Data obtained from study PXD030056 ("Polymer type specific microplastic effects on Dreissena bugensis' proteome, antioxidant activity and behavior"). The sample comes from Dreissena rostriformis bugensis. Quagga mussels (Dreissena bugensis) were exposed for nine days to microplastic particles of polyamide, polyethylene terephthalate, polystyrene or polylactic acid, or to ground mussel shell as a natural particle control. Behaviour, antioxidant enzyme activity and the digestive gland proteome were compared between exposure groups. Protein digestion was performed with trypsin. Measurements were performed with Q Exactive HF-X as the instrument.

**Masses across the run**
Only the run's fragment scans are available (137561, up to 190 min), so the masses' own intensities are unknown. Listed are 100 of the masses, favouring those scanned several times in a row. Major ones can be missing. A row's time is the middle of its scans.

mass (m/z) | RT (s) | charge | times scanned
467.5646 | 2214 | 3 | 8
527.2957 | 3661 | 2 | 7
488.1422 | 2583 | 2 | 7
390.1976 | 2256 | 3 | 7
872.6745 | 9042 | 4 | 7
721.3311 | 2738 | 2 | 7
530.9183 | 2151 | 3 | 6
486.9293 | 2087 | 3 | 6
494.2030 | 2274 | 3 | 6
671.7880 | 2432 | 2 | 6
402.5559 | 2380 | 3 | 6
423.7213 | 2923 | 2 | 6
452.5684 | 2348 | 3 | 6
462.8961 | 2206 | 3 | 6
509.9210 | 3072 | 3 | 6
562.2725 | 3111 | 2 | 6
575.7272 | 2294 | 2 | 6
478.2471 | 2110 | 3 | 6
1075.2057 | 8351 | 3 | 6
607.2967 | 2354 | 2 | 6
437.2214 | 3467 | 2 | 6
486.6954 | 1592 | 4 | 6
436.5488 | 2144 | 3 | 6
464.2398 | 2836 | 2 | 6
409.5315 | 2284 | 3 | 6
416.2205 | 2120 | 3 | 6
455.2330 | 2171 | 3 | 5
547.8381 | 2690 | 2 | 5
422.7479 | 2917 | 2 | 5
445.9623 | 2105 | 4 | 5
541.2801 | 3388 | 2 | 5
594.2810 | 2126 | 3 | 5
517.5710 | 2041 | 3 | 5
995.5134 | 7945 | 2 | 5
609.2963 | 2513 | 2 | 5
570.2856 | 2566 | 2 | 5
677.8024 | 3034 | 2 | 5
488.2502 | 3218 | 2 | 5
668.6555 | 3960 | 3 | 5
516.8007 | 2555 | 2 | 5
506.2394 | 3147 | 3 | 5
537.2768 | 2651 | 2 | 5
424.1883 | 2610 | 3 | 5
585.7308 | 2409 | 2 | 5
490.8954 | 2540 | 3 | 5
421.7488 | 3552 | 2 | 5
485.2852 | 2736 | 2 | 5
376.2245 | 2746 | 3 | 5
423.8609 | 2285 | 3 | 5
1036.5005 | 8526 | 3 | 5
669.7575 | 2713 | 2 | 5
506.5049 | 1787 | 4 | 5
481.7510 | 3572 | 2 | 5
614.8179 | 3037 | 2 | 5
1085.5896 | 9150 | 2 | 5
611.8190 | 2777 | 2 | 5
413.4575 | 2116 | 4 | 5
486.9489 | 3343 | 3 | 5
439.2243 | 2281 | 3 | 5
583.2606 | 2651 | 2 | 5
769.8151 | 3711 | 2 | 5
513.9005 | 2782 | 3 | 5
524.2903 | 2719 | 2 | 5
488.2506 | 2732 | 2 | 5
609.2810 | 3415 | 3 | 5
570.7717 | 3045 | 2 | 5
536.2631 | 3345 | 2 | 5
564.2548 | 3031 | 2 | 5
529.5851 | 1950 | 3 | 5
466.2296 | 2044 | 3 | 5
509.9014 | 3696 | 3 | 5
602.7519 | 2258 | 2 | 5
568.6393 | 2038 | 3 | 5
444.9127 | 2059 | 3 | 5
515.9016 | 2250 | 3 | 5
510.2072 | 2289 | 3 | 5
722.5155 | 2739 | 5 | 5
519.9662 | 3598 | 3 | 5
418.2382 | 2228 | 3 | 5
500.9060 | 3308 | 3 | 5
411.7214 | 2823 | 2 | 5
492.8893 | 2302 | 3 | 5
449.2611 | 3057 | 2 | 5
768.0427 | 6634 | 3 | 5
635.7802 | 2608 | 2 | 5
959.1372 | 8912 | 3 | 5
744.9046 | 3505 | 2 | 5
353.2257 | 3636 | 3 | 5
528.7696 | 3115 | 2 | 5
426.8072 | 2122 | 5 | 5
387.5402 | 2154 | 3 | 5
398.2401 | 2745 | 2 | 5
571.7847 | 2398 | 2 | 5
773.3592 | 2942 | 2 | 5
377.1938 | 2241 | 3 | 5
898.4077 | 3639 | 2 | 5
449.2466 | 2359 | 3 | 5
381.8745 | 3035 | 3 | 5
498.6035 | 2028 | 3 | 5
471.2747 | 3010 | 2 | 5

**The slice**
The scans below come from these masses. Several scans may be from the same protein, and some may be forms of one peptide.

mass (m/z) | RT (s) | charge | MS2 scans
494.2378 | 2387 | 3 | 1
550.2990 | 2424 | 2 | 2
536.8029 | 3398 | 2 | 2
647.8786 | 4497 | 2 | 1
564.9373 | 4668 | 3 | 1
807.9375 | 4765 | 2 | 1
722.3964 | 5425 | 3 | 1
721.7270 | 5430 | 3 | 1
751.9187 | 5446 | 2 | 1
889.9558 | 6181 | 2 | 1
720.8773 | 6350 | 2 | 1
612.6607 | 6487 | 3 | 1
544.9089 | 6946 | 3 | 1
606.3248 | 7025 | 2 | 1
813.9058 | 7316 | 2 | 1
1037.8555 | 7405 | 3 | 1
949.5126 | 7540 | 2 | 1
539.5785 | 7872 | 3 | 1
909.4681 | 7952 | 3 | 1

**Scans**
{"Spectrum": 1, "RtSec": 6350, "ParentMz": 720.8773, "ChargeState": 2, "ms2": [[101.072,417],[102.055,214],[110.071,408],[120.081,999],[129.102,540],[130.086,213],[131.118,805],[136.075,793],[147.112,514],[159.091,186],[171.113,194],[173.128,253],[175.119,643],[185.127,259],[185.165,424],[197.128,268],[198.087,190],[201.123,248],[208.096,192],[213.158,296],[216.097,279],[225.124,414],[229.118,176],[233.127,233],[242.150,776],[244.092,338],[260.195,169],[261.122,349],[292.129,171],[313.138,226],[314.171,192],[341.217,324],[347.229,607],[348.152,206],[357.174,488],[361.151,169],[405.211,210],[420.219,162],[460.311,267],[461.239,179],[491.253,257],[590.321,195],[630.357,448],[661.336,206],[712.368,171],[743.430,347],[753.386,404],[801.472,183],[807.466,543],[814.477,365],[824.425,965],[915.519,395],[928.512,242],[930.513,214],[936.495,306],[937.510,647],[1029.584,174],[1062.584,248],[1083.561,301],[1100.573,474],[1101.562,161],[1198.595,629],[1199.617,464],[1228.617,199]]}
Matched peaks: 147.112 -> y1 | 260.195 -> y2 | 347.229 -> y3 | 460.311 -> y4 | 807.466 -> y7 | 936.495 -> y8 | 1083.561 -> y9 | 1198.595 -> y10 | 242.150 -> b2 | 357.174 -> b3 | 129.102 -> y1-H2O | 130.086 -> y1-NH3 | 225.124 -> b2-NH3 | 348.152 -> int. SPY | 461.239 -> int. SPYI | 101.072 -> imm(Q) | 102.055 -> imm(E) | 120.081 -> imm(F) | 136.075 -> imm(Y)
Best match: LQDFESPYISLK with an M+1 precursor (confidence 0.99)

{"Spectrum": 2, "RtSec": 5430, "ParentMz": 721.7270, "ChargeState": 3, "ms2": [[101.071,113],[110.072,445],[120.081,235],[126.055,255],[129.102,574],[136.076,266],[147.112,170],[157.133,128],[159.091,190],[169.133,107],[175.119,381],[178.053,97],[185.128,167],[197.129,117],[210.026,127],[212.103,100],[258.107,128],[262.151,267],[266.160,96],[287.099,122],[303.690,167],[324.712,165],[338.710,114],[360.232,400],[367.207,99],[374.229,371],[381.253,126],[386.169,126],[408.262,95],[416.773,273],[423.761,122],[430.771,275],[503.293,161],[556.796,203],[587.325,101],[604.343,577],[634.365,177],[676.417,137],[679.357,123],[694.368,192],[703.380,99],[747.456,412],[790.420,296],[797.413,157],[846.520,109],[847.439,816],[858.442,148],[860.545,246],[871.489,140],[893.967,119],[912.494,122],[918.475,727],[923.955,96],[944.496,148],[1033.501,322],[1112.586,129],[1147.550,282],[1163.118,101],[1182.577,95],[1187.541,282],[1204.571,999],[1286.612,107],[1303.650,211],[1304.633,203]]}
Matched peaks: 175.119 -> y1 | 262.151 -> y2 | 503.293 -> y4 | 604.343 -> y5 | 790.420 -> y6 | 847.439 -> y7 | 918.475 -> y8 | 1033.501 -> y9 | 1147.550 -> y10 | 1204.571 -> y11 | 1303.650 -> y12 | 266.160 -> b2 | 367.207 -> b3 | 676.417 -> b6 | 338.710 -> b6++ | 747.456 -> b7 | 374.229 -> b7++ | 860.545 -> b8 | 430.771 -> b8++ | 1187.541 -> y11-NH3 | 1286.612 -> y12-NH3 | 157.133 -> int. IA-CO | 169.133 -> int. PV-CO | 185.128 -> int. IA | 197.129 -> int. PV | 287.099 -> int. GND | 386.169 -> int. VGND | 101.071 -> imm(Q) | 110.072 -> imm(H) | 159.091 -> imm(W)
Best match: HKTPVIALVGNDAGWTQISR (confidence 0.99)

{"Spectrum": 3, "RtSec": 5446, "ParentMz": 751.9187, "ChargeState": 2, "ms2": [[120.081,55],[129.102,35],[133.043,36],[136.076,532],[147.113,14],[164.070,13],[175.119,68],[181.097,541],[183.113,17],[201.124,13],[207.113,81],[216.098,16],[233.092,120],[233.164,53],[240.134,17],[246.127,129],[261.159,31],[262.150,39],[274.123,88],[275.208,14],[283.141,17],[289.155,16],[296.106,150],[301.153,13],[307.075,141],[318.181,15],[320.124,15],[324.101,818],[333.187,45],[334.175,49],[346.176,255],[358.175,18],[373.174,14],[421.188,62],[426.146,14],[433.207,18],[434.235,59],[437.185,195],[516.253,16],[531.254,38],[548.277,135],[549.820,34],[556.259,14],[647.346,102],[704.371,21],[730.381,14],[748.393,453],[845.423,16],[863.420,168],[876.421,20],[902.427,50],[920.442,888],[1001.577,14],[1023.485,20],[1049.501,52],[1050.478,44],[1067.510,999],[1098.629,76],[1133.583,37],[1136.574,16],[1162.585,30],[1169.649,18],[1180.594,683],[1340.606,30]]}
Matched peaks: 147.113 -> y1 | 275.208 -> y2 | 1001.577 -> y8 | 1098.629 -> y9 | 549.820 -> y9++ | 334.175 -> b3 | 129.102 -> y1-H2O | 136.076 -> imm(Y)
Best match: GLYAPGQLWLEKK (confidence 0.90)

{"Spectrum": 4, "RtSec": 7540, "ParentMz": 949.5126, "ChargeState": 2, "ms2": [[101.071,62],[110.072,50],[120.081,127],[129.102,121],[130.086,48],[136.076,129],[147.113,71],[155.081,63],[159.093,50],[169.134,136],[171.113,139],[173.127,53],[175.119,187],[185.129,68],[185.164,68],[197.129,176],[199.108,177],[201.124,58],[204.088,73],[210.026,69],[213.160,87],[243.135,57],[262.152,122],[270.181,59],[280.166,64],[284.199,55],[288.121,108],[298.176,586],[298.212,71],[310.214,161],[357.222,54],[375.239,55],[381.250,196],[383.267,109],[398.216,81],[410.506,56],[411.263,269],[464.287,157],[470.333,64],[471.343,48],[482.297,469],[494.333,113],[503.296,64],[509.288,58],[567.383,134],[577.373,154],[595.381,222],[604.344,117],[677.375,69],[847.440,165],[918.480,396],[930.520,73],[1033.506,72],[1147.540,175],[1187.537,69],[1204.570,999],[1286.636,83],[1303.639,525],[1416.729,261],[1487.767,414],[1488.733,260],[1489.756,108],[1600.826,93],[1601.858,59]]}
Compared with scan 2, this peptide measures about 265.15 Da lighter. Recurring here: scan 2's y4, y5, y7, y8, y9, y10, y11 and y12. Moved by the same mass: that scan's b6 to 411.263 (b4 here), b7 to 482.297 (b5 here).
Matched peaks: 175.119 -> y1 | 262.152 -> y2 | 375.239 -> y3 | 503.296 -> y4 | 604.344 -> y5 | 847.440 -> y7 | 918.480 -> y8 | 1033.506 -> y9 | 1147.540 -> y10 | 1204.570 -> y11 | 1303.639 -> y12 | 1416.729 -> y13 | 1487.767 -> y14 | 1600.826 -> y15 | 199.108 -> b2 | 298.176 -> b3 | 411.263 -> b4 | 482.297 -> b5 | 595.381 -> b6 | 357.222 -> y3-H2O | 1187.537 -> y11-NH3 | 280.166 -> b3-H2O | 464.287 -> b5-H2O | 577.373 -> b6-H2O | 171.113 -> a2 | 270.181 -> a3 | 383.267 -> a4 | 567.383 -> a6 | 169.134 -> int. PV-CO | 173.127 -> int. IS-CO | 185.129 -> int. IA | 185.164 -> int. VI-CO | 197.129 -> int. PV | 201.124 -> int. IS | 213.160 -> int. VI | 284.199 -> int. VIA | 298.212 -> int. IAL | 310.214 -> int. PVI | 381.250 -> int. PVIA | 494.333 -> int. PVIAL | 101.071 -> imm(Q) | 159.093 -> imm(W)
Best match: TPVIALVGNDAGWTQISR (confidence 0.99)

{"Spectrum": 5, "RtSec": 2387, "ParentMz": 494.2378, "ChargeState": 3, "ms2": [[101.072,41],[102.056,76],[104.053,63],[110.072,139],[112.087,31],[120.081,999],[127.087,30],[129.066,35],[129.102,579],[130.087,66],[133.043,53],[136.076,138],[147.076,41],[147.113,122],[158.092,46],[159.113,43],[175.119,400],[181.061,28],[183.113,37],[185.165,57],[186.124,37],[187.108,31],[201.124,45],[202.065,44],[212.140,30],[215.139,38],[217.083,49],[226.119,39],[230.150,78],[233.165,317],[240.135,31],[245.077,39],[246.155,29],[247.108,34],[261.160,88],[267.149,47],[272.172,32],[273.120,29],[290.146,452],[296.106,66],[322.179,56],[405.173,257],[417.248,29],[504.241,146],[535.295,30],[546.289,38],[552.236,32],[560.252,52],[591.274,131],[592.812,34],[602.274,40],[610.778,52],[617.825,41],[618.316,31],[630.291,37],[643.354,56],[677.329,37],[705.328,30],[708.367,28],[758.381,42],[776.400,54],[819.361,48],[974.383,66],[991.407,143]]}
Matched peaks: 175.119 -> y1 | 290.146 -> y2 | 405.173 -> y3 | 504.241 -> y4 | 591.274 -> y5 | 819.361 -> y7 | 991.407 -> y9 | 560.252 -> y10++ | 610.778 -> y11++ | 261.160 -> b2 | 776.400 -> b7 | 158.092 -> y1-NH3 | 273.120 -> y2-NH3 | 974.383 -> y9-NH3 | 758.381 -> b7-H2O | 233.165 -> a2 | 159.113 -> int. SV-CO | 186.124 -> int. KG | 187.108 -> int. SV | 212.140 -> int. TK-H2O | 215.139 -> int. LT | 230.150 -> int. TK | 112.087 -> imm(R-NH3) | 120.081 -> imm(F)
Best match: FLTKGDNNSVDDR (confidence 0.99)

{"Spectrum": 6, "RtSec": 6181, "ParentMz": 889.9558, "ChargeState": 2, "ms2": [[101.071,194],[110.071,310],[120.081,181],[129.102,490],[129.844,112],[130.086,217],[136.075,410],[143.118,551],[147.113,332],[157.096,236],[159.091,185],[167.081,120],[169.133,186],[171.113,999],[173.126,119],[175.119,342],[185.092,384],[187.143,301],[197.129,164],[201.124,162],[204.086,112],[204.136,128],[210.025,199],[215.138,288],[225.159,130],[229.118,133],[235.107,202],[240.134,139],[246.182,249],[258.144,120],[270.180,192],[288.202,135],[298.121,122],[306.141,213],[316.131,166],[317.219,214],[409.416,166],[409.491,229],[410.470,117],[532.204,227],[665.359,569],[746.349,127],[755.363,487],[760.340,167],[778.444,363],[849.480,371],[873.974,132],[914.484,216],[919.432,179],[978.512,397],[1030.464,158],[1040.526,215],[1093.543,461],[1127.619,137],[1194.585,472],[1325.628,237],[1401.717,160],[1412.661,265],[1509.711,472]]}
Matched peaks: 147.113 -> y1 | 246.182 -> y2 | 317.219 -> y3 | 665.359 -> y6 | 778.444 -> y7 | 849.480 -> y8 | 978.512 -> y9 | 1093.543 -> y10 | 1194.585 -> y11 | 1325.628 -> y12 | 1412.661 -> y13 | 1509.711 -> y14 | 755.363 -> y14++ | 171.113 -> b2 | 270.180 -> b3 | 129.102 -> y1-H2O | 130.086 -> y1-NH3 | 746.349 -> y14-H2O++ | 143.118 -> a2 | 157.096 -> int. PS-CO | 167.081 -> int. PS-H2O | 169.133 -> int. VP-CO | 185.092 -> int. PS | 197.129 -> int. VP | 235.107 -> int. YA | 298.121 -> int. PSM-H2O | 316.131 -> int. PSM | 532.204 -> int. PSMTD | 101.071 -> imm(Q) | 136.075 -> imm(Y)
Best match: AVVPSMTDEALGQYAVK (confidence 0.99)

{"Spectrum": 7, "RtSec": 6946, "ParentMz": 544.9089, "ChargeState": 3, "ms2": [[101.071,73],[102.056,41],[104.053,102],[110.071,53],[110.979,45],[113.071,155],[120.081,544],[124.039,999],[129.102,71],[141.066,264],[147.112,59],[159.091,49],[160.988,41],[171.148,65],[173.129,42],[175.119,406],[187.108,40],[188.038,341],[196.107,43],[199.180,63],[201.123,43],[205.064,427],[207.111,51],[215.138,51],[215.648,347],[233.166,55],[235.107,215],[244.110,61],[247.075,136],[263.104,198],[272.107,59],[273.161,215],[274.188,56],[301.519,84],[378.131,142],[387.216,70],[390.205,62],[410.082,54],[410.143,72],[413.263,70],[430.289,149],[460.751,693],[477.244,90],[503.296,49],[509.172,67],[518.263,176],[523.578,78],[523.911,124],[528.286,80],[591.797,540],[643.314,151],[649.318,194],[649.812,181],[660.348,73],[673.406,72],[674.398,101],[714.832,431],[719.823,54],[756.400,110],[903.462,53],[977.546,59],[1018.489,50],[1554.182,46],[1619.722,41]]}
Matched peaks: 175.119 -> y1 | 430.289 -> y3 | 215.648 -> y3++ | 273.161 -> y4++ | 660.348 -> y5 | 387.216 -> y6++ | 460.751 -> y7++ | 518.263 -> y8++ | 591.797 -> y9++ | 649.318 -> y10++ | 714.832 -> y11++ | 205.064 -> b2 | 413.263 -> y3-NH3 | 528.286 -> y4-NH3 | 643.314 -> y5-NH3 | 756.400 -> y6-NH3 | 903.462 -> y7-NH3 | 1018.489 -> y8-NH3 | 141.066 -> b2-CH4SO | 272.107 -> b3-CH4SO | 523.578 -> precursor-CH4SO+++ | 235.107 -> int. DF-CO | 247.075 -> int. MD | 263.104 -> int. DF | 378.131 -> int. DFD | 509.172 -> int. MDFD | 104.053 -> imm(M) | 120.081 -> imm(F) | 523.911 -> precursor-CH4SO+++ isotope
Best match: GM(ox)MDFDFLDDVRR (confidence 0.99)

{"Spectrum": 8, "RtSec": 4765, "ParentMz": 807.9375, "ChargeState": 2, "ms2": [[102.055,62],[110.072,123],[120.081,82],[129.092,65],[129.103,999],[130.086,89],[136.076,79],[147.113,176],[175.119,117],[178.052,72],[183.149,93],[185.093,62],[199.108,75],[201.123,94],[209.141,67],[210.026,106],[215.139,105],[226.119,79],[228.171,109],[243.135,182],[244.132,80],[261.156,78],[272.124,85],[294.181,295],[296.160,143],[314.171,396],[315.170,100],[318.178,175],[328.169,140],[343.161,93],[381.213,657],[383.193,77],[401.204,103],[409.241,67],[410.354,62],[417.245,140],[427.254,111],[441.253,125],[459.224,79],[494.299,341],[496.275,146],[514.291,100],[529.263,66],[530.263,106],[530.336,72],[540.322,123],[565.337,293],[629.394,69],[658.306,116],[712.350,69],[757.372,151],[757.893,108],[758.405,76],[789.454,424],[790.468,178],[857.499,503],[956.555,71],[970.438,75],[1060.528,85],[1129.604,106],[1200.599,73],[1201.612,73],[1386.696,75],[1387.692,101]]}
Matched peaks: 147.113 -> y1 | 261.156 -> y2 | 318.178 -> y3 | 417.245 -> y4 | 530.336 -> y5 | 629.394 -> y6 | 857.499 -> y8 | 956.555 -> y9 | 1386.696 -> y13 | 757.893 -> y14++ | 228.171 -> b2 | 529.263 -> b5 | 658.306 -> b6 | 757.372 -> b7 | 129.103 -> y1-H2O | 130.086 -> y1-NH3 | 244.132 -> y2-NH3 | 328.169 -> int. VPM | 441.253 -> int. PMVL | 540.322 -> int. PMVLV | 102.055 -> imm(E) | 530.263 -> b5 isotope | 1387.692 -> y13 isotope
Best match: VKDADEVPMVLVGNK with an M+1 precursor (confidence 0.99)

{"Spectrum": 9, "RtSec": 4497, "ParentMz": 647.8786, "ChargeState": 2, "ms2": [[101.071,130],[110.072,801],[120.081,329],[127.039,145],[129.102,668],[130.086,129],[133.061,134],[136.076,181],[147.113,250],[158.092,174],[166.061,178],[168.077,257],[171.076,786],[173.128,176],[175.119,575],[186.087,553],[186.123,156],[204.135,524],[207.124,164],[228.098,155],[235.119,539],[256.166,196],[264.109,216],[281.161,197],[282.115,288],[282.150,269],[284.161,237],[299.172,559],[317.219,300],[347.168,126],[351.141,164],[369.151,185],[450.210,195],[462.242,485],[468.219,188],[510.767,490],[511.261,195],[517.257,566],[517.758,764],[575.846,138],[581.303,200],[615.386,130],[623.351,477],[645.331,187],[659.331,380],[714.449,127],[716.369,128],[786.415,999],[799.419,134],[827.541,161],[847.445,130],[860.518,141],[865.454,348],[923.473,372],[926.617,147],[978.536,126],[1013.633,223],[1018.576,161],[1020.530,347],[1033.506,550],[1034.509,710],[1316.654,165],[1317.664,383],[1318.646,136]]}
Matched peaks: 147.113 -> y1 | 204.135 -> y2 | 317.219 -> y3 | 615.386 -> y6 | 714.449 -> y7 | 827.541 -> y8 | 926.617 -> y9 | 1013.633 -> y10 | 575.846 -> y11++ | 282.115 -> b3 | 369.151 -> b4 | 468.219 -> b5 | 581.303 -> b6 | 865.454 -> b9 | 978.536 -> b10 | 129.102 -> y1-H2O | 130.086 -> y1-NH3 | 186.123 -> y2-H2O | 264.109 -> b3-H2O | 351.141 -> b4-H2O | 450.210 -> b5-H2O | 282.150 -> b6-H2O++ | 847.445 -> b9-H2O | 299.172 -> int. NAL | 110.072 -> imm(H)
Best match: SGHSVLVNALIGK (confidence 0.99)

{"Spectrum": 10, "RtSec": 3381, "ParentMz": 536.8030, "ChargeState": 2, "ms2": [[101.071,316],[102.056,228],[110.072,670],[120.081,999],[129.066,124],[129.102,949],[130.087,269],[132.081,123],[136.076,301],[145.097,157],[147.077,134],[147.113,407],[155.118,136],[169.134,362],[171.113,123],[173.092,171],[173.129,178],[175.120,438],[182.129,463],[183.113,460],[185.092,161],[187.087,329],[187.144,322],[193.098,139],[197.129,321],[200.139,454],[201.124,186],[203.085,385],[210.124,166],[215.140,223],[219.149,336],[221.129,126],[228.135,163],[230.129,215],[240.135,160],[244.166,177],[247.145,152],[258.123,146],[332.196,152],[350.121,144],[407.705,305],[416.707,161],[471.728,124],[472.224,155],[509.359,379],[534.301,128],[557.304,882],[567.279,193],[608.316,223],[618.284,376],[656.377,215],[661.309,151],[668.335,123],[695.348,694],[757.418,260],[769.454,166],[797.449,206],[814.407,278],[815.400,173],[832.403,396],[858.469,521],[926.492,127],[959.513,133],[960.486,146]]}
Matched peaks: 175.120 -> y1 | 557.304 -> y5 | 656.377 -> y6 | 757.418 -> y7 | 858.469 -> y8 | 959.513 -> y9 | 215.140 -> b2 | 197.129 -> b2-H2O | 187.144 -> a2 | 102.056 -> imm(E)
Best match: ITTTVPEGVR (confidence 0.95)

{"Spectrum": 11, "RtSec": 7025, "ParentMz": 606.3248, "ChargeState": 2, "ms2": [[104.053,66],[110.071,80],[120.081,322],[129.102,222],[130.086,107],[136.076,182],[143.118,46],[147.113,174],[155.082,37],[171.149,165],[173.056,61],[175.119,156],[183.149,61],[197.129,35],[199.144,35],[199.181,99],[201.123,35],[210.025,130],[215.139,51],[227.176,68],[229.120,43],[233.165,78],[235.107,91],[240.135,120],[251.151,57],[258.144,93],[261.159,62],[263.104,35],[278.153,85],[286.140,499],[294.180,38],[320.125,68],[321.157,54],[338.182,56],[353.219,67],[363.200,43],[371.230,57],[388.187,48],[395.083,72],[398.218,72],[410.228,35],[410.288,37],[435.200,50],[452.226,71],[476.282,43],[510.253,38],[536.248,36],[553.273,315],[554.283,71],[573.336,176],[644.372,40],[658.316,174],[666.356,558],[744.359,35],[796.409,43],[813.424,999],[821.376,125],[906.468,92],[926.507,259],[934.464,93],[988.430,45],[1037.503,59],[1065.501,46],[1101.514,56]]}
Matched peaks: 175.119 -> y1 | 338.182 -> y2 | 452.226 -> y3 | 553.273 -> y4 | 666.356 -> y5 | 813.424 -> y6 | 926.507 -> y7 | 173.056 -> b2 | 286.140 -> b3 | 321.157 -> y2-NH3 | 435.200 -> y3-NH3 | 536.248 -> y4-NH3 | 258.144 -> a3 | 197.129 -> int. LT-H2O | 199.181 -> int. LL-CO | 201.123 -> int. DL-CO | 215.139 -> int. LT | 227.176 -> int. LL | 229.120 -> int. DL | 233.165 -> int. LF-CO | 261.159 -> int. LF | 120.081 -> imm(F) | 136.076 -> imm(Y)
Best match: GDLLFLTNYR (confidence 0.99)
Probable second peptide in the scan: VVDFEKLDEYADTFK (3+), giving 147.113 -> y1 | 199.144 -> b2 | 294.180 -> y2 | 510.253 -> y4 | 744.359 -> y6 | 988.430 -> y8 | 1101.514 -> y9

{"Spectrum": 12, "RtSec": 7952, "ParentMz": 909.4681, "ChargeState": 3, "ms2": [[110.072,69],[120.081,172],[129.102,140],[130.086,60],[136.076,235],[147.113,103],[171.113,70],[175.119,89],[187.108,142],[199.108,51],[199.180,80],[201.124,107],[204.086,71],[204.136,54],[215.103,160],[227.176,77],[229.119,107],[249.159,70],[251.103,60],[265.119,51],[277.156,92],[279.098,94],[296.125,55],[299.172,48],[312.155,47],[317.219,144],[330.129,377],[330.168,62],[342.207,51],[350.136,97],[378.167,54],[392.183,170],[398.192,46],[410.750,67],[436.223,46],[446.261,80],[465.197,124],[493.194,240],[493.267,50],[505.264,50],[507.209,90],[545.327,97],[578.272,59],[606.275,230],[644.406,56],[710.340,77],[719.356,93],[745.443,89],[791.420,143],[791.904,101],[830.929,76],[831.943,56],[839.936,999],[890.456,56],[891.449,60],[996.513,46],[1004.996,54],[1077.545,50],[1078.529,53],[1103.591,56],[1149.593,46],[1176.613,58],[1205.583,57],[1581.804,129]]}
Matched peaks: 147.113 -> y1 | 317.219 -> y3 | 446.261 -> y4 | 545.327 -> y5 | 644.406 -> y6 | 745.443 -> y7 | 1581.804 -> y15 | 791.420 -> y15++ | 839.936 -> y16++ | 890.456 -> y17++ | 215.103 -> b2 | 330.129 -> b3 | 493.194 -> b4 | 606.275 -> b5 | 719.356 -> b6 | 1205.583 -> b22++ | 129.102 -> y1-H2O | 130.086 -> y1-NH3 | 830.929 -> y16-H2O++ | 187.108 -> a2 | 465.197 -> a4 | 171.113 -> int. GL | 199.108 -> int. TP | 199.180 -> int. LI-CO | 201.124 -> int. TV | 227.176 -> int. LI | 229.119 -> int. ID | 249.159 -> int. YL-CO | 251.103 -> int. DY-CO | 277.156 -> int. YL | 279.098 -> int. DY | 312.155 -> int. IDT-H2O | 330.168 -> int. IDT | 378.167 -> int. VDY | 392.183 -> int. DYL | 505.264 -> int. DYLI | 110.072 -> imm(H) | 136.076 -> imm(Y)
Best match: DVDYLIIDTPPGTSDEHITVVEGLK (confidence 0.99)

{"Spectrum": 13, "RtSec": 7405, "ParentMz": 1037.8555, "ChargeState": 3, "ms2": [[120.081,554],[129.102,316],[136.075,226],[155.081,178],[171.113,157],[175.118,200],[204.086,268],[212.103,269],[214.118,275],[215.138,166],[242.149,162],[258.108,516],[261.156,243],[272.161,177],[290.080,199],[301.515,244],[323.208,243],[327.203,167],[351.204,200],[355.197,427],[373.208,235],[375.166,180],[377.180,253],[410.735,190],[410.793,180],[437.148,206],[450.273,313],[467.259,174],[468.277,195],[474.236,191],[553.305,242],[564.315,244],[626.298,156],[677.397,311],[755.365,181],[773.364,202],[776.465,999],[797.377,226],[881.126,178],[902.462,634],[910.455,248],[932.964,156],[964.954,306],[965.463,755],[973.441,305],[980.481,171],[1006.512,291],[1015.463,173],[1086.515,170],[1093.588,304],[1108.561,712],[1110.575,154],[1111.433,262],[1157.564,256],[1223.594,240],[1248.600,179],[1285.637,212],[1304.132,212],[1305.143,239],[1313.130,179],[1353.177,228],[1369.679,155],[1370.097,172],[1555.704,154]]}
Matched peaks: 553.305 -> y4 | 797.377 -> y6 | 910.455 -> y7 | 1108.561 -> y9 | 1223.594 -> y10 | 1248.600 -> y20++ | 272.161 -> b3 | 373.208 -> b4 | 129.102 -> y1-H2O | 1304.132 -> y21-NH3++ | 355.197 -> b4-H2O | 468.277 -> b5-H2O | 120.081 -> imm(F) | 136.075 -> imm(Y)
Best match: SALTIQLIQNHFVEEYDPTIEDSYRK with an M+2 precursor (confidence 0.60); or SALTIQ(deam)LIQNHFVEEYDPTIEDSYRK with an M+1 precursor (confidence 0.25); or SALTIQLIQN(deam)HFVEEYDPTIEDSYRK with an M+1 precursor (confidence 0.05)

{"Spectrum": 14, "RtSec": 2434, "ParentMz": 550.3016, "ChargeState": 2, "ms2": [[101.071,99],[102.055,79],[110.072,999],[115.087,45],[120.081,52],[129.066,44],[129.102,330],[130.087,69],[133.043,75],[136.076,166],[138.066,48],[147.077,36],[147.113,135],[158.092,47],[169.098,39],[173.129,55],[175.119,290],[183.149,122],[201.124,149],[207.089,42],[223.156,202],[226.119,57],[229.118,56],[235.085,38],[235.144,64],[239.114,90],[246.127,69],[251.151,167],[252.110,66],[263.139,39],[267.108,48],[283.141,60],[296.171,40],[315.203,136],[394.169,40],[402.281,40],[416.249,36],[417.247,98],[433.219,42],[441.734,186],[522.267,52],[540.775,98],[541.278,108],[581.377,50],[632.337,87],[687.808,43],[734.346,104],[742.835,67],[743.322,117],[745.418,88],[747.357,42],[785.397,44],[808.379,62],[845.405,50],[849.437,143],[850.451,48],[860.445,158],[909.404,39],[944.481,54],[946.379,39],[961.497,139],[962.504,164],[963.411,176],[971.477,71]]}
Matched peaks: 147.113 -> y1 | 315.203 -> y3 | 416.249 -> y4 | 849.437 -> y8 | 251.151 -> b2 | 785.397 -> b7 | 441.734 -> b8++ | 129.102 -> y1-H2O | 130.087 -> y1-NH3 | 201.124 -> y2-NH3 | 433.219 -> b8-NH3++ | 223.156 -> a2 | 101.071 -> imm(Q) | 110.072 -> imm(H) | 120.081 -> imm(F)
Best match: HLGFTQTPAK (confidence 0.90)

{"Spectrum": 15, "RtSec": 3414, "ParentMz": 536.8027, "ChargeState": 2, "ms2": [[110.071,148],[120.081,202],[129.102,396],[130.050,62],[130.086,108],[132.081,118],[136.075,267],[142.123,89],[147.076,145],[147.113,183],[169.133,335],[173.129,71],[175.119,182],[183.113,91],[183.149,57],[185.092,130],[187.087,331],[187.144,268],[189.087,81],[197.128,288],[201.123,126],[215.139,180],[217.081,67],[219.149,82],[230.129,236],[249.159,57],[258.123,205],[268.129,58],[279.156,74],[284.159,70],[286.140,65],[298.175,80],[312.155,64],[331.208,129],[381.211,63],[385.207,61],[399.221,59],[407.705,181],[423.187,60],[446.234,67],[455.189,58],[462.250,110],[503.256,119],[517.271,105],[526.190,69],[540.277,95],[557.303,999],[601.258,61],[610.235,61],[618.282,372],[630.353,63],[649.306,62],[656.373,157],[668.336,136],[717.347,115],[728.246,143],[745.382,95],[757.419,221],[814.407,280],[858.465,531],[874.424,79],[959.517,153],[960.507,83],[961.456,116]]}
The same precursor as scan 10. Recurring here: that scan's b2, y1, y5, y6, y7, y8 and y9.
Matched peaks: 175.119 -> y1 | 331.208 -> y3 | 557.303 -> y5 | 279.156 -> y5++ | 656.373 -> y6 | 757.419 -> y7 | 858.465 -> y8 | 959.517 -> y9 | 215.139 -> b2 | 540.277 -> y5-NH3 | 197.128 -> b2-H2O | 298.175 -> b3-H2O | 399.221 -> b4-H2O | 187.144 -> a2 | 268.129 -> int. EGV-H2O | 286.140 -> int. EGV
Best match: ITTTVPEGVR (confidence 0.99)

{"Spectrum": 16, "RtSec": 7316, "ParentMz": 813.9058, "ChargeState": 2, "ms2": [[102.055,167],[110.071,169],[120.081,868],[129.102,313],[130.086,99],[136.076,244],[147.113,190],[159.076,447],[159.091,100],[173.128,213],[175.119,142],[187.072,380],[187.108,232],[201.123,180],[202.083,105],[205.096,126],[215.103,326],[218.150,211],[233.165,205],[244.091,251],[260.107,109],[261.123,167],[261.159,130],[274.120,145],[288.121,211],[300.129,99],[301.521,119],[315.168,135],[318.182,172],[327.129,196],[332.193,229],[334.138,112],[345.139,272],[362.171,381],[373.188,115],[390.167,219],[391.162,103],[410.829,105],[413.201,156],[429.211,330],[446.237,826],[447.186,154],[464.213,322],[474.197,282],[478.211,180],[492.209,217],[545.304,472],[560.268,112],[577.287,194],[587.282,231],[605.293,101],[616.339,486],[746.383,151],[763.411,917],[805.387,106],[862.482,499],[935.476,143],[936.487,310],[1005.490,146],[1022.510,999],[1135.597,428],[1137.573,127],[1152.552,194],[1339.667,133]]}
Matched peaks: 147.113 -> y1 | 218.150 -> y2 | 332.193 -> y3 | 446.237 -> y4 | 545.304 -> y5 | 616.339 -> y6 | 763.411 -> y7 | 862.482 -> y8 | 1022.510 -> y9 | 1135.597 -> y10 | 159.076 -> b2 | 288.121 -> b3 | 345.139 -> b4 | 492.209 -> b5 | 605.293 -> b6 | 129.102 -> y1-H2O | 130.086 -> y1-NH3 | 201.123 -> y2-NH3 | 315.168 -> y3-NH3 | 429.211 -> y4-NH3 | 746.383 -> y7-NH3 | 1005.490 -> y9-NH3 | 327.129 -> b4-H2O | 474.197 -> b5-H2O | 587.282 -> b6-H2O | 464.213 -> a5 | 805.387 -> precursor-NH3++ | 187.072 -> int. GE | 205.096 -> int. GF | 233.165 -> int. FL-CO | 244.091 -> int. GEG | 260.107 -> int. C(cam)V | 261.159 -> int. FL | 274.120 -> int. LC(cam) | 300.129 -> int. NNA | 318.182 -> int. GFL | 334.138 -> int. EGF | 373.188 -> int. LC(cam)V | 391.162 -> int. GEGF | 478.211 -> int. GFLC(cam) | 102.055 -> imm(E) | 120.081 -> imm(F)
Best match: TGEGFLC(cam)VFAVNNAK (confidence 0.90)

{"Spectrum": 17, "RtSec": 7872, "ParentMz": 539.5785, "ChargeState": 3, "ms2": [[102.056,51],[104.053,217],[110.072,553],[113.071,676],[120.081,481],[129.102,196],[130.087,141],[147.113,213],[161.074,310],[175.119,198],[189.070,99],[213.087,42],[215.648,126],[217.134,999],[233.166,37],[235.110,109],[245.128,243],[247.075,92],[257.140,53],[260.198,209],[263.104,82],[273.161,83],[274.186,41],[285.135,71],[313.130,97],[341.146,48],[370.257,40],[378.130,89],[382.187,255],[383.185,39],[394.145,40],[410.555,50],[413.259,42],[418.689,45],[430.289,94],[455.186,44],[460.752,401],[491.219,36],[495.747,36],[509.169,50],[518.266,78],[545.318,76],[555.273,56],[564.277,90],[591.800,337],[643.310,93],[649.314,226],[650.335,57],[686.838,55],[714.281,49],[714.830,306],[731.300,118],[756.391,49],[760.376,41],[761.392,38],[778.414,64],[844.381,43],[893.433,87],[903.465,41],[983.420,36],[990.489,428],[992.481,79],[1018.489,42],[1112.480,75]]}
Against scan 7, this peptide measures about 15.99 Da lighter. Recurring here: scan 7's y3, y3++, y4++, y7++, y8++, y9++, y10++ and y11++. Shifted by that mass: that scan's b2 to 189.070.
Matched peaks: 175.119 -> y1 | 430.289 -> y3 | 215.648 -> y3++ | 545.318 -> y4 | 273.161 -> y4++ | 460.752 -> y7++ | 518.266 -> y8++ | 591.800 -> y9++ | 649.314 -> y10++ | 714.830 -> y11++ | 189.070 -> b2 | 413.259 -> y3-NH3 | 903.465 -> y7-NH3 | 1018.489 -> y8-NH3 | 161.074 -> a2 | 378.130 -> int. DFD | 394.145 -> int. MDF | 509.169 -> int. MDFD | 104.053 -> imm(M) | 120.081 -> imm(F)
Best match: GMMDFDFLDDVRR (confidence 0.99)

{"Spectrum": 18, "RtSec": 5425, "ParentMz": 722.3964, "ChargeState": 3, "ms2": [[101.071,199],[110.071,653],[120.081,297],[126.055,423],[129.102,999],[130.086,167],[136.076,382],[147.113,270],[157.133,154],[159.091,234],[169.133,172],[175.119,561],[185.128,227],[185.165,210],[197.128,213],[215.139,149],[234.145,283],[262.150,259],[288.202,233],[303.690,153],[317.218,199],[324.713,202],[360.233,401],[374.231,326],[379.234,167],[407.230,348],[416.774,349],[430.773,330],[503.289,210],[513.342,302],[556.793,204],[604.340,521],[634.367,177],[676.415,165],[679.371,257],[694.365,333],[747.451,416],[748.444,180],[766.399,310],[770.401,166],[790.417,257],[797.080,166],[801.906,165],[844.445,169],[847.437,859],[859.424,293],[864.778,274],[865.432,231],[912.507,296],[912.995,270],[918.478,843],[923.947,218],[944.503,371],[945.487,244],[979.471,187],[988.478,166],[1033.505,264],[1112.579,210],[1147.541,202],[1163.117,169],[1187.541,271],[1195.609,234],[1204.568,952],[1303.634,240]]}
Matched peaks: 175.119 -> y1 | 262.150 -> y2 | 503.289 -> y4 | 604.340 -> y5 | 790.417 -> y6 | 847.437 -> y7 | 918.478 -> y8 | 1033.505 -> y9 | 1147.541 -> y10 | 1204.568 -> y11 | 1303.634 -> y12 | 676.415 -> b6 | 747.451 -> b7 | 374.231 -> b7++ | 430.773 -> b8++ | 1187.541 -> y11-NH3 | 101.071 -> imm(Q) | 110.071 -> imm(H) | 159.091 -> imm(W)
Best match: HKTPVIALVGNDAGWTQISR with an M+2 precursor (confidence 0.98)

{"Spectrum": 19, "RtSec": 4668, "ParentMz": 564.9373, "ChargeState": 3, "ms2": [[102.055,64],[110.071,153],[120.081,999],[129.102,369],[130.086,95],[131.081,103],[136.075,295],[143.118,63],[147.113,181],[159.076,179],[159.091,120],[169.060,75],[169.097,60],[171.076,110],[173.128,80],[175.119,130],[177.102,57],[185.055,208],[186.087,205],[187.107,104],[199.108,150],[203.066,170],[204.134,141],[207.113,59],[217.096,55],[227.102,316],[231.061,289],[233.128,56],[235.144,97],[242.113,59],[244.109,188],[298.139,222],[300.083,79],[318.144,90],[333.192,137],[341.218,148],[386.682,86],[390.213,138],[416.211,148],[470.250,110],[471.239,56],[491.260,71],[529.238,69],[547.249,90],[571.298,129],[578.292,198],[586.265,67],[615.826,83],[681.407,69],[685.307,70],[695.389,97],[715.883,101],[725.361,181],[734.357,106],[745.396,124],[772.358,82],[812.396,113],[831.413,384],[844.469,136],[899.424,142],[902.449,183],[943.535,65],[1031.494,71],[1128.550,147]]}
Matched peaks: 175.119 -> y1 | 831.413 -> y7 | 416.211 -> y7++ | 902.449 -> y8 | 491.260 -> y4-NH3 | 471.239 -> int. HYGL | 102.055 -> imm(E) | 110.071 -> imm(H) | 120.081 -> imm(F) | 136.075 -> imm(Y)
Best match: TTADTFGPAGEHYGLR (confidence 0.45)

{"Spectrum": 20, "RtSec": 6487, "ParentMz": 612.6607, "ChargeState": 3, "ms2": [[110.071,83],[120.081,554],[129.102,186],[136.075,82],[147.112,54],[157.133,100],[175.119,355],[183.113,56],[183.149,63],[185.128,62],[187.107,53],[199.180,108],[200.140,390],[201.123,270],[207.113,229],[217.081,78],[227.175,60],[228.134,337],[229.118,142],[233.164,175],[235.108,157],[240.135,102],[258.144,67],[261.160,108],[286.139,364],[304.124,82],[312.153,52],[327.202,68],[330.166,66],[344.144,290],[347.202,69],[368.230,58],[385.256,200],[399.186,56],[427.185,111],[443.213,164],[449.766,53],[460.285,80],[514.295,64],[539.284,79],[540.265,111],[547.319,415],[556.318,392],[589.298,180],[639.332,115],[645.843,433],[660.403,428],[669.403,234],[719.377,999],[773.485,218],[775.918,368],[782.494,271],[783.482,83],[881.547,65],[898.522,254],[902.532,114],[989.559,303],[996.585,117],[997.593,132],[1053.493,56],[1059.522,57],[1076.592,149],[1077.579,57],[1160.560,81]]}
Matched peaks: 175.119 -> y1 | 385.256 -> y3 | 514.295 -> y4 | 589.298 -> y9++ | 645.843 -> y10++ | 719.377 -> y11++ | 775.918 -> y12++ | 286.139 -> b3 | 368.230 -> y3-NH3 | 1059.522 -> y8-NH3 | 1160.560 -> y9-NH3 | 258.144 -> a3 | 120.081 -> imm(F) | 136.075 -> imm(Y)
Best match: GDLLFLTNYREEPIR (confidence 0.99)

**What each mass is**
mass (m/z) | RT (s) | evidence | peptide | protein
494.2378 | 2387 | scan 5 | FLTKGDNNSVDDR | Signal peptidase complex catalytic subunit SEC11 (A0A9D4QXB6)
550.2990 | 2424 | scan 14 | HLGFTQTPAK | Protoporphyrinogen oxidase (A0A9D4J4G0)
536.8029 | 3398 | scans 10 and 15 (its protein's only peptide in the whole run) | ITTTVPEGVR | Sorting nexin-17 (A0A9D4EJ42) (rests on one peptide)
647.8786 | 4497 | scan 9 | SGHSVLVNALIGK | 2-hydroxyacyl-CoA lyase 2 (A0A9D4RZ84)
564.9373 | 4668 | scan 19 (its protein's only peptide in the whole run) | TTADTFGPAGEHYGLR (only a guess) | Uncharacterized protein (A0A9D4GP45), if the peptide is right (rests on one peptide)
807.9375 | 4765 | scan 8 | VKDADEVPMVLVGNK with an M+1 precursor | small monomeric GTPase (A0A9D4N0Y5)
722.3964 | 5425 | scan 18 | HKTPVIALVGNDAGWTQISR with an M+2 precursor | 2-hydroxyacyl-CoA lyase 2 (A0A9D4RZ84)
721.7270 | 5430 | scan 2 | HKTPVIALVGNDAGWTQISR | 2-hydroxyacyl-CoA lyase 2 (A0A9D4RZ84)
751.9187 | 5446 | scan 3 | GLYAPGQLWLEKK | Signal peptidase complex catalytic subunit SEC11 (A0A9D4QXB6)
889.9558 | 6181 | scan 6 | AVVPSMTDEALGQYAVK | Protoporphyrinogen oxidase (A0A9D4J4G0)
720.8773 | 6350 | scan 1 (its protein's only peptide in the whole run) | LQDFESPYISLK with an M+1 precursor | Sorting nexin-17 (A0A9D4EJ42) (rests on one peptide)
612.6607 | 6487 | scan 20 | GDLLFLTNYREEPIR | Signal peptidase complex catalytic subunit SEC11 (A0A9D4QXB6)
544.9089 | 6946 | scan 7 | GM(ox)MDFDFLDDVRR | Signal peptidase complex catalytic subunit SEC11 (A0A9D4QXB6)
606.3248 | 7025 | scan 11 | GDLLFLTNYR | Signal peptidase complex catalytic subunit SEC11 (A0A9D4QXB6)
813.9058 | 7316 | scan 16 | TGEGFLC(cam)VFAVNNAK | small monomeric GTPase (A0A9D4N0Y5)
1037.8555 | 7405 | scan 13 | SALTIQLIQNHFVEEYDPTIEDSYRK with an M+2 precursor (uncertain) | small monomeric GTPase (A0A9D4N0Y5)
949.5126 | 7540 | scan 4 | TPVIALVGNDAGWTQISR | 2-hydroxyacyl-CoA lyase 2 (A0A9D4RZ84)
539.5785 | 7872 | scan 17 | GMMDFDFLDDVRR | Signal peptidase complex catalytic subunit SEC11 (A0A9D4QXB6)
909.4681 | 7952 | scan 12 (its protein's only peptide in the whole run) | DVDYLIIDTPPGTSDEHITVVEGLK | Uncharacterized protein (A0A9D4RKL9) (rests on one peptide)

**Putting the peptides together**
- Scans 1, 10 and 15: 2 peptides of Sorting nexin-17 (DPMN_158411, A0A9D4EJ42, Dreissena polymorpha). These scans cover residues 179-190 and 324-333 of its 467 residues.
- Scans 2, 4, 9 and 18: 3 peptides of 2-hydroxyacyl-CoA lyase 2 (DPMN_008518, A0A9D4RZ84, Dreissena polymorpha). These scans cover residues 152-171 and 225-237 of its 247 residues.
- Scans 3, 5, 7, 11, 17 and 20: 5 peptides of Signal peptidase complex catalytic subunit SEC11 (DPMN_089316, A0A9D4QXB6, Dreissena polymorpha). These scans cover residues 2-14, 66-80 and 113-138 of its 181 residues.
- Scans 6 and 14: 2 peptides of Protoporphyrinogen oxidase (DPMN_148536, A0A9D4J4G0, Dreissena polymorpha). These scans cover residues 384-400 and 405-414 of its 481 residues.
- Scans 8, 13 and 16: 3 peptides of small monomeric GTPase (DPMN_009850, A0A9D4N0Y5, Dreissena polymorpha). These scans cover residues 17-42, 74-88 and 103-117 of its 184 residues.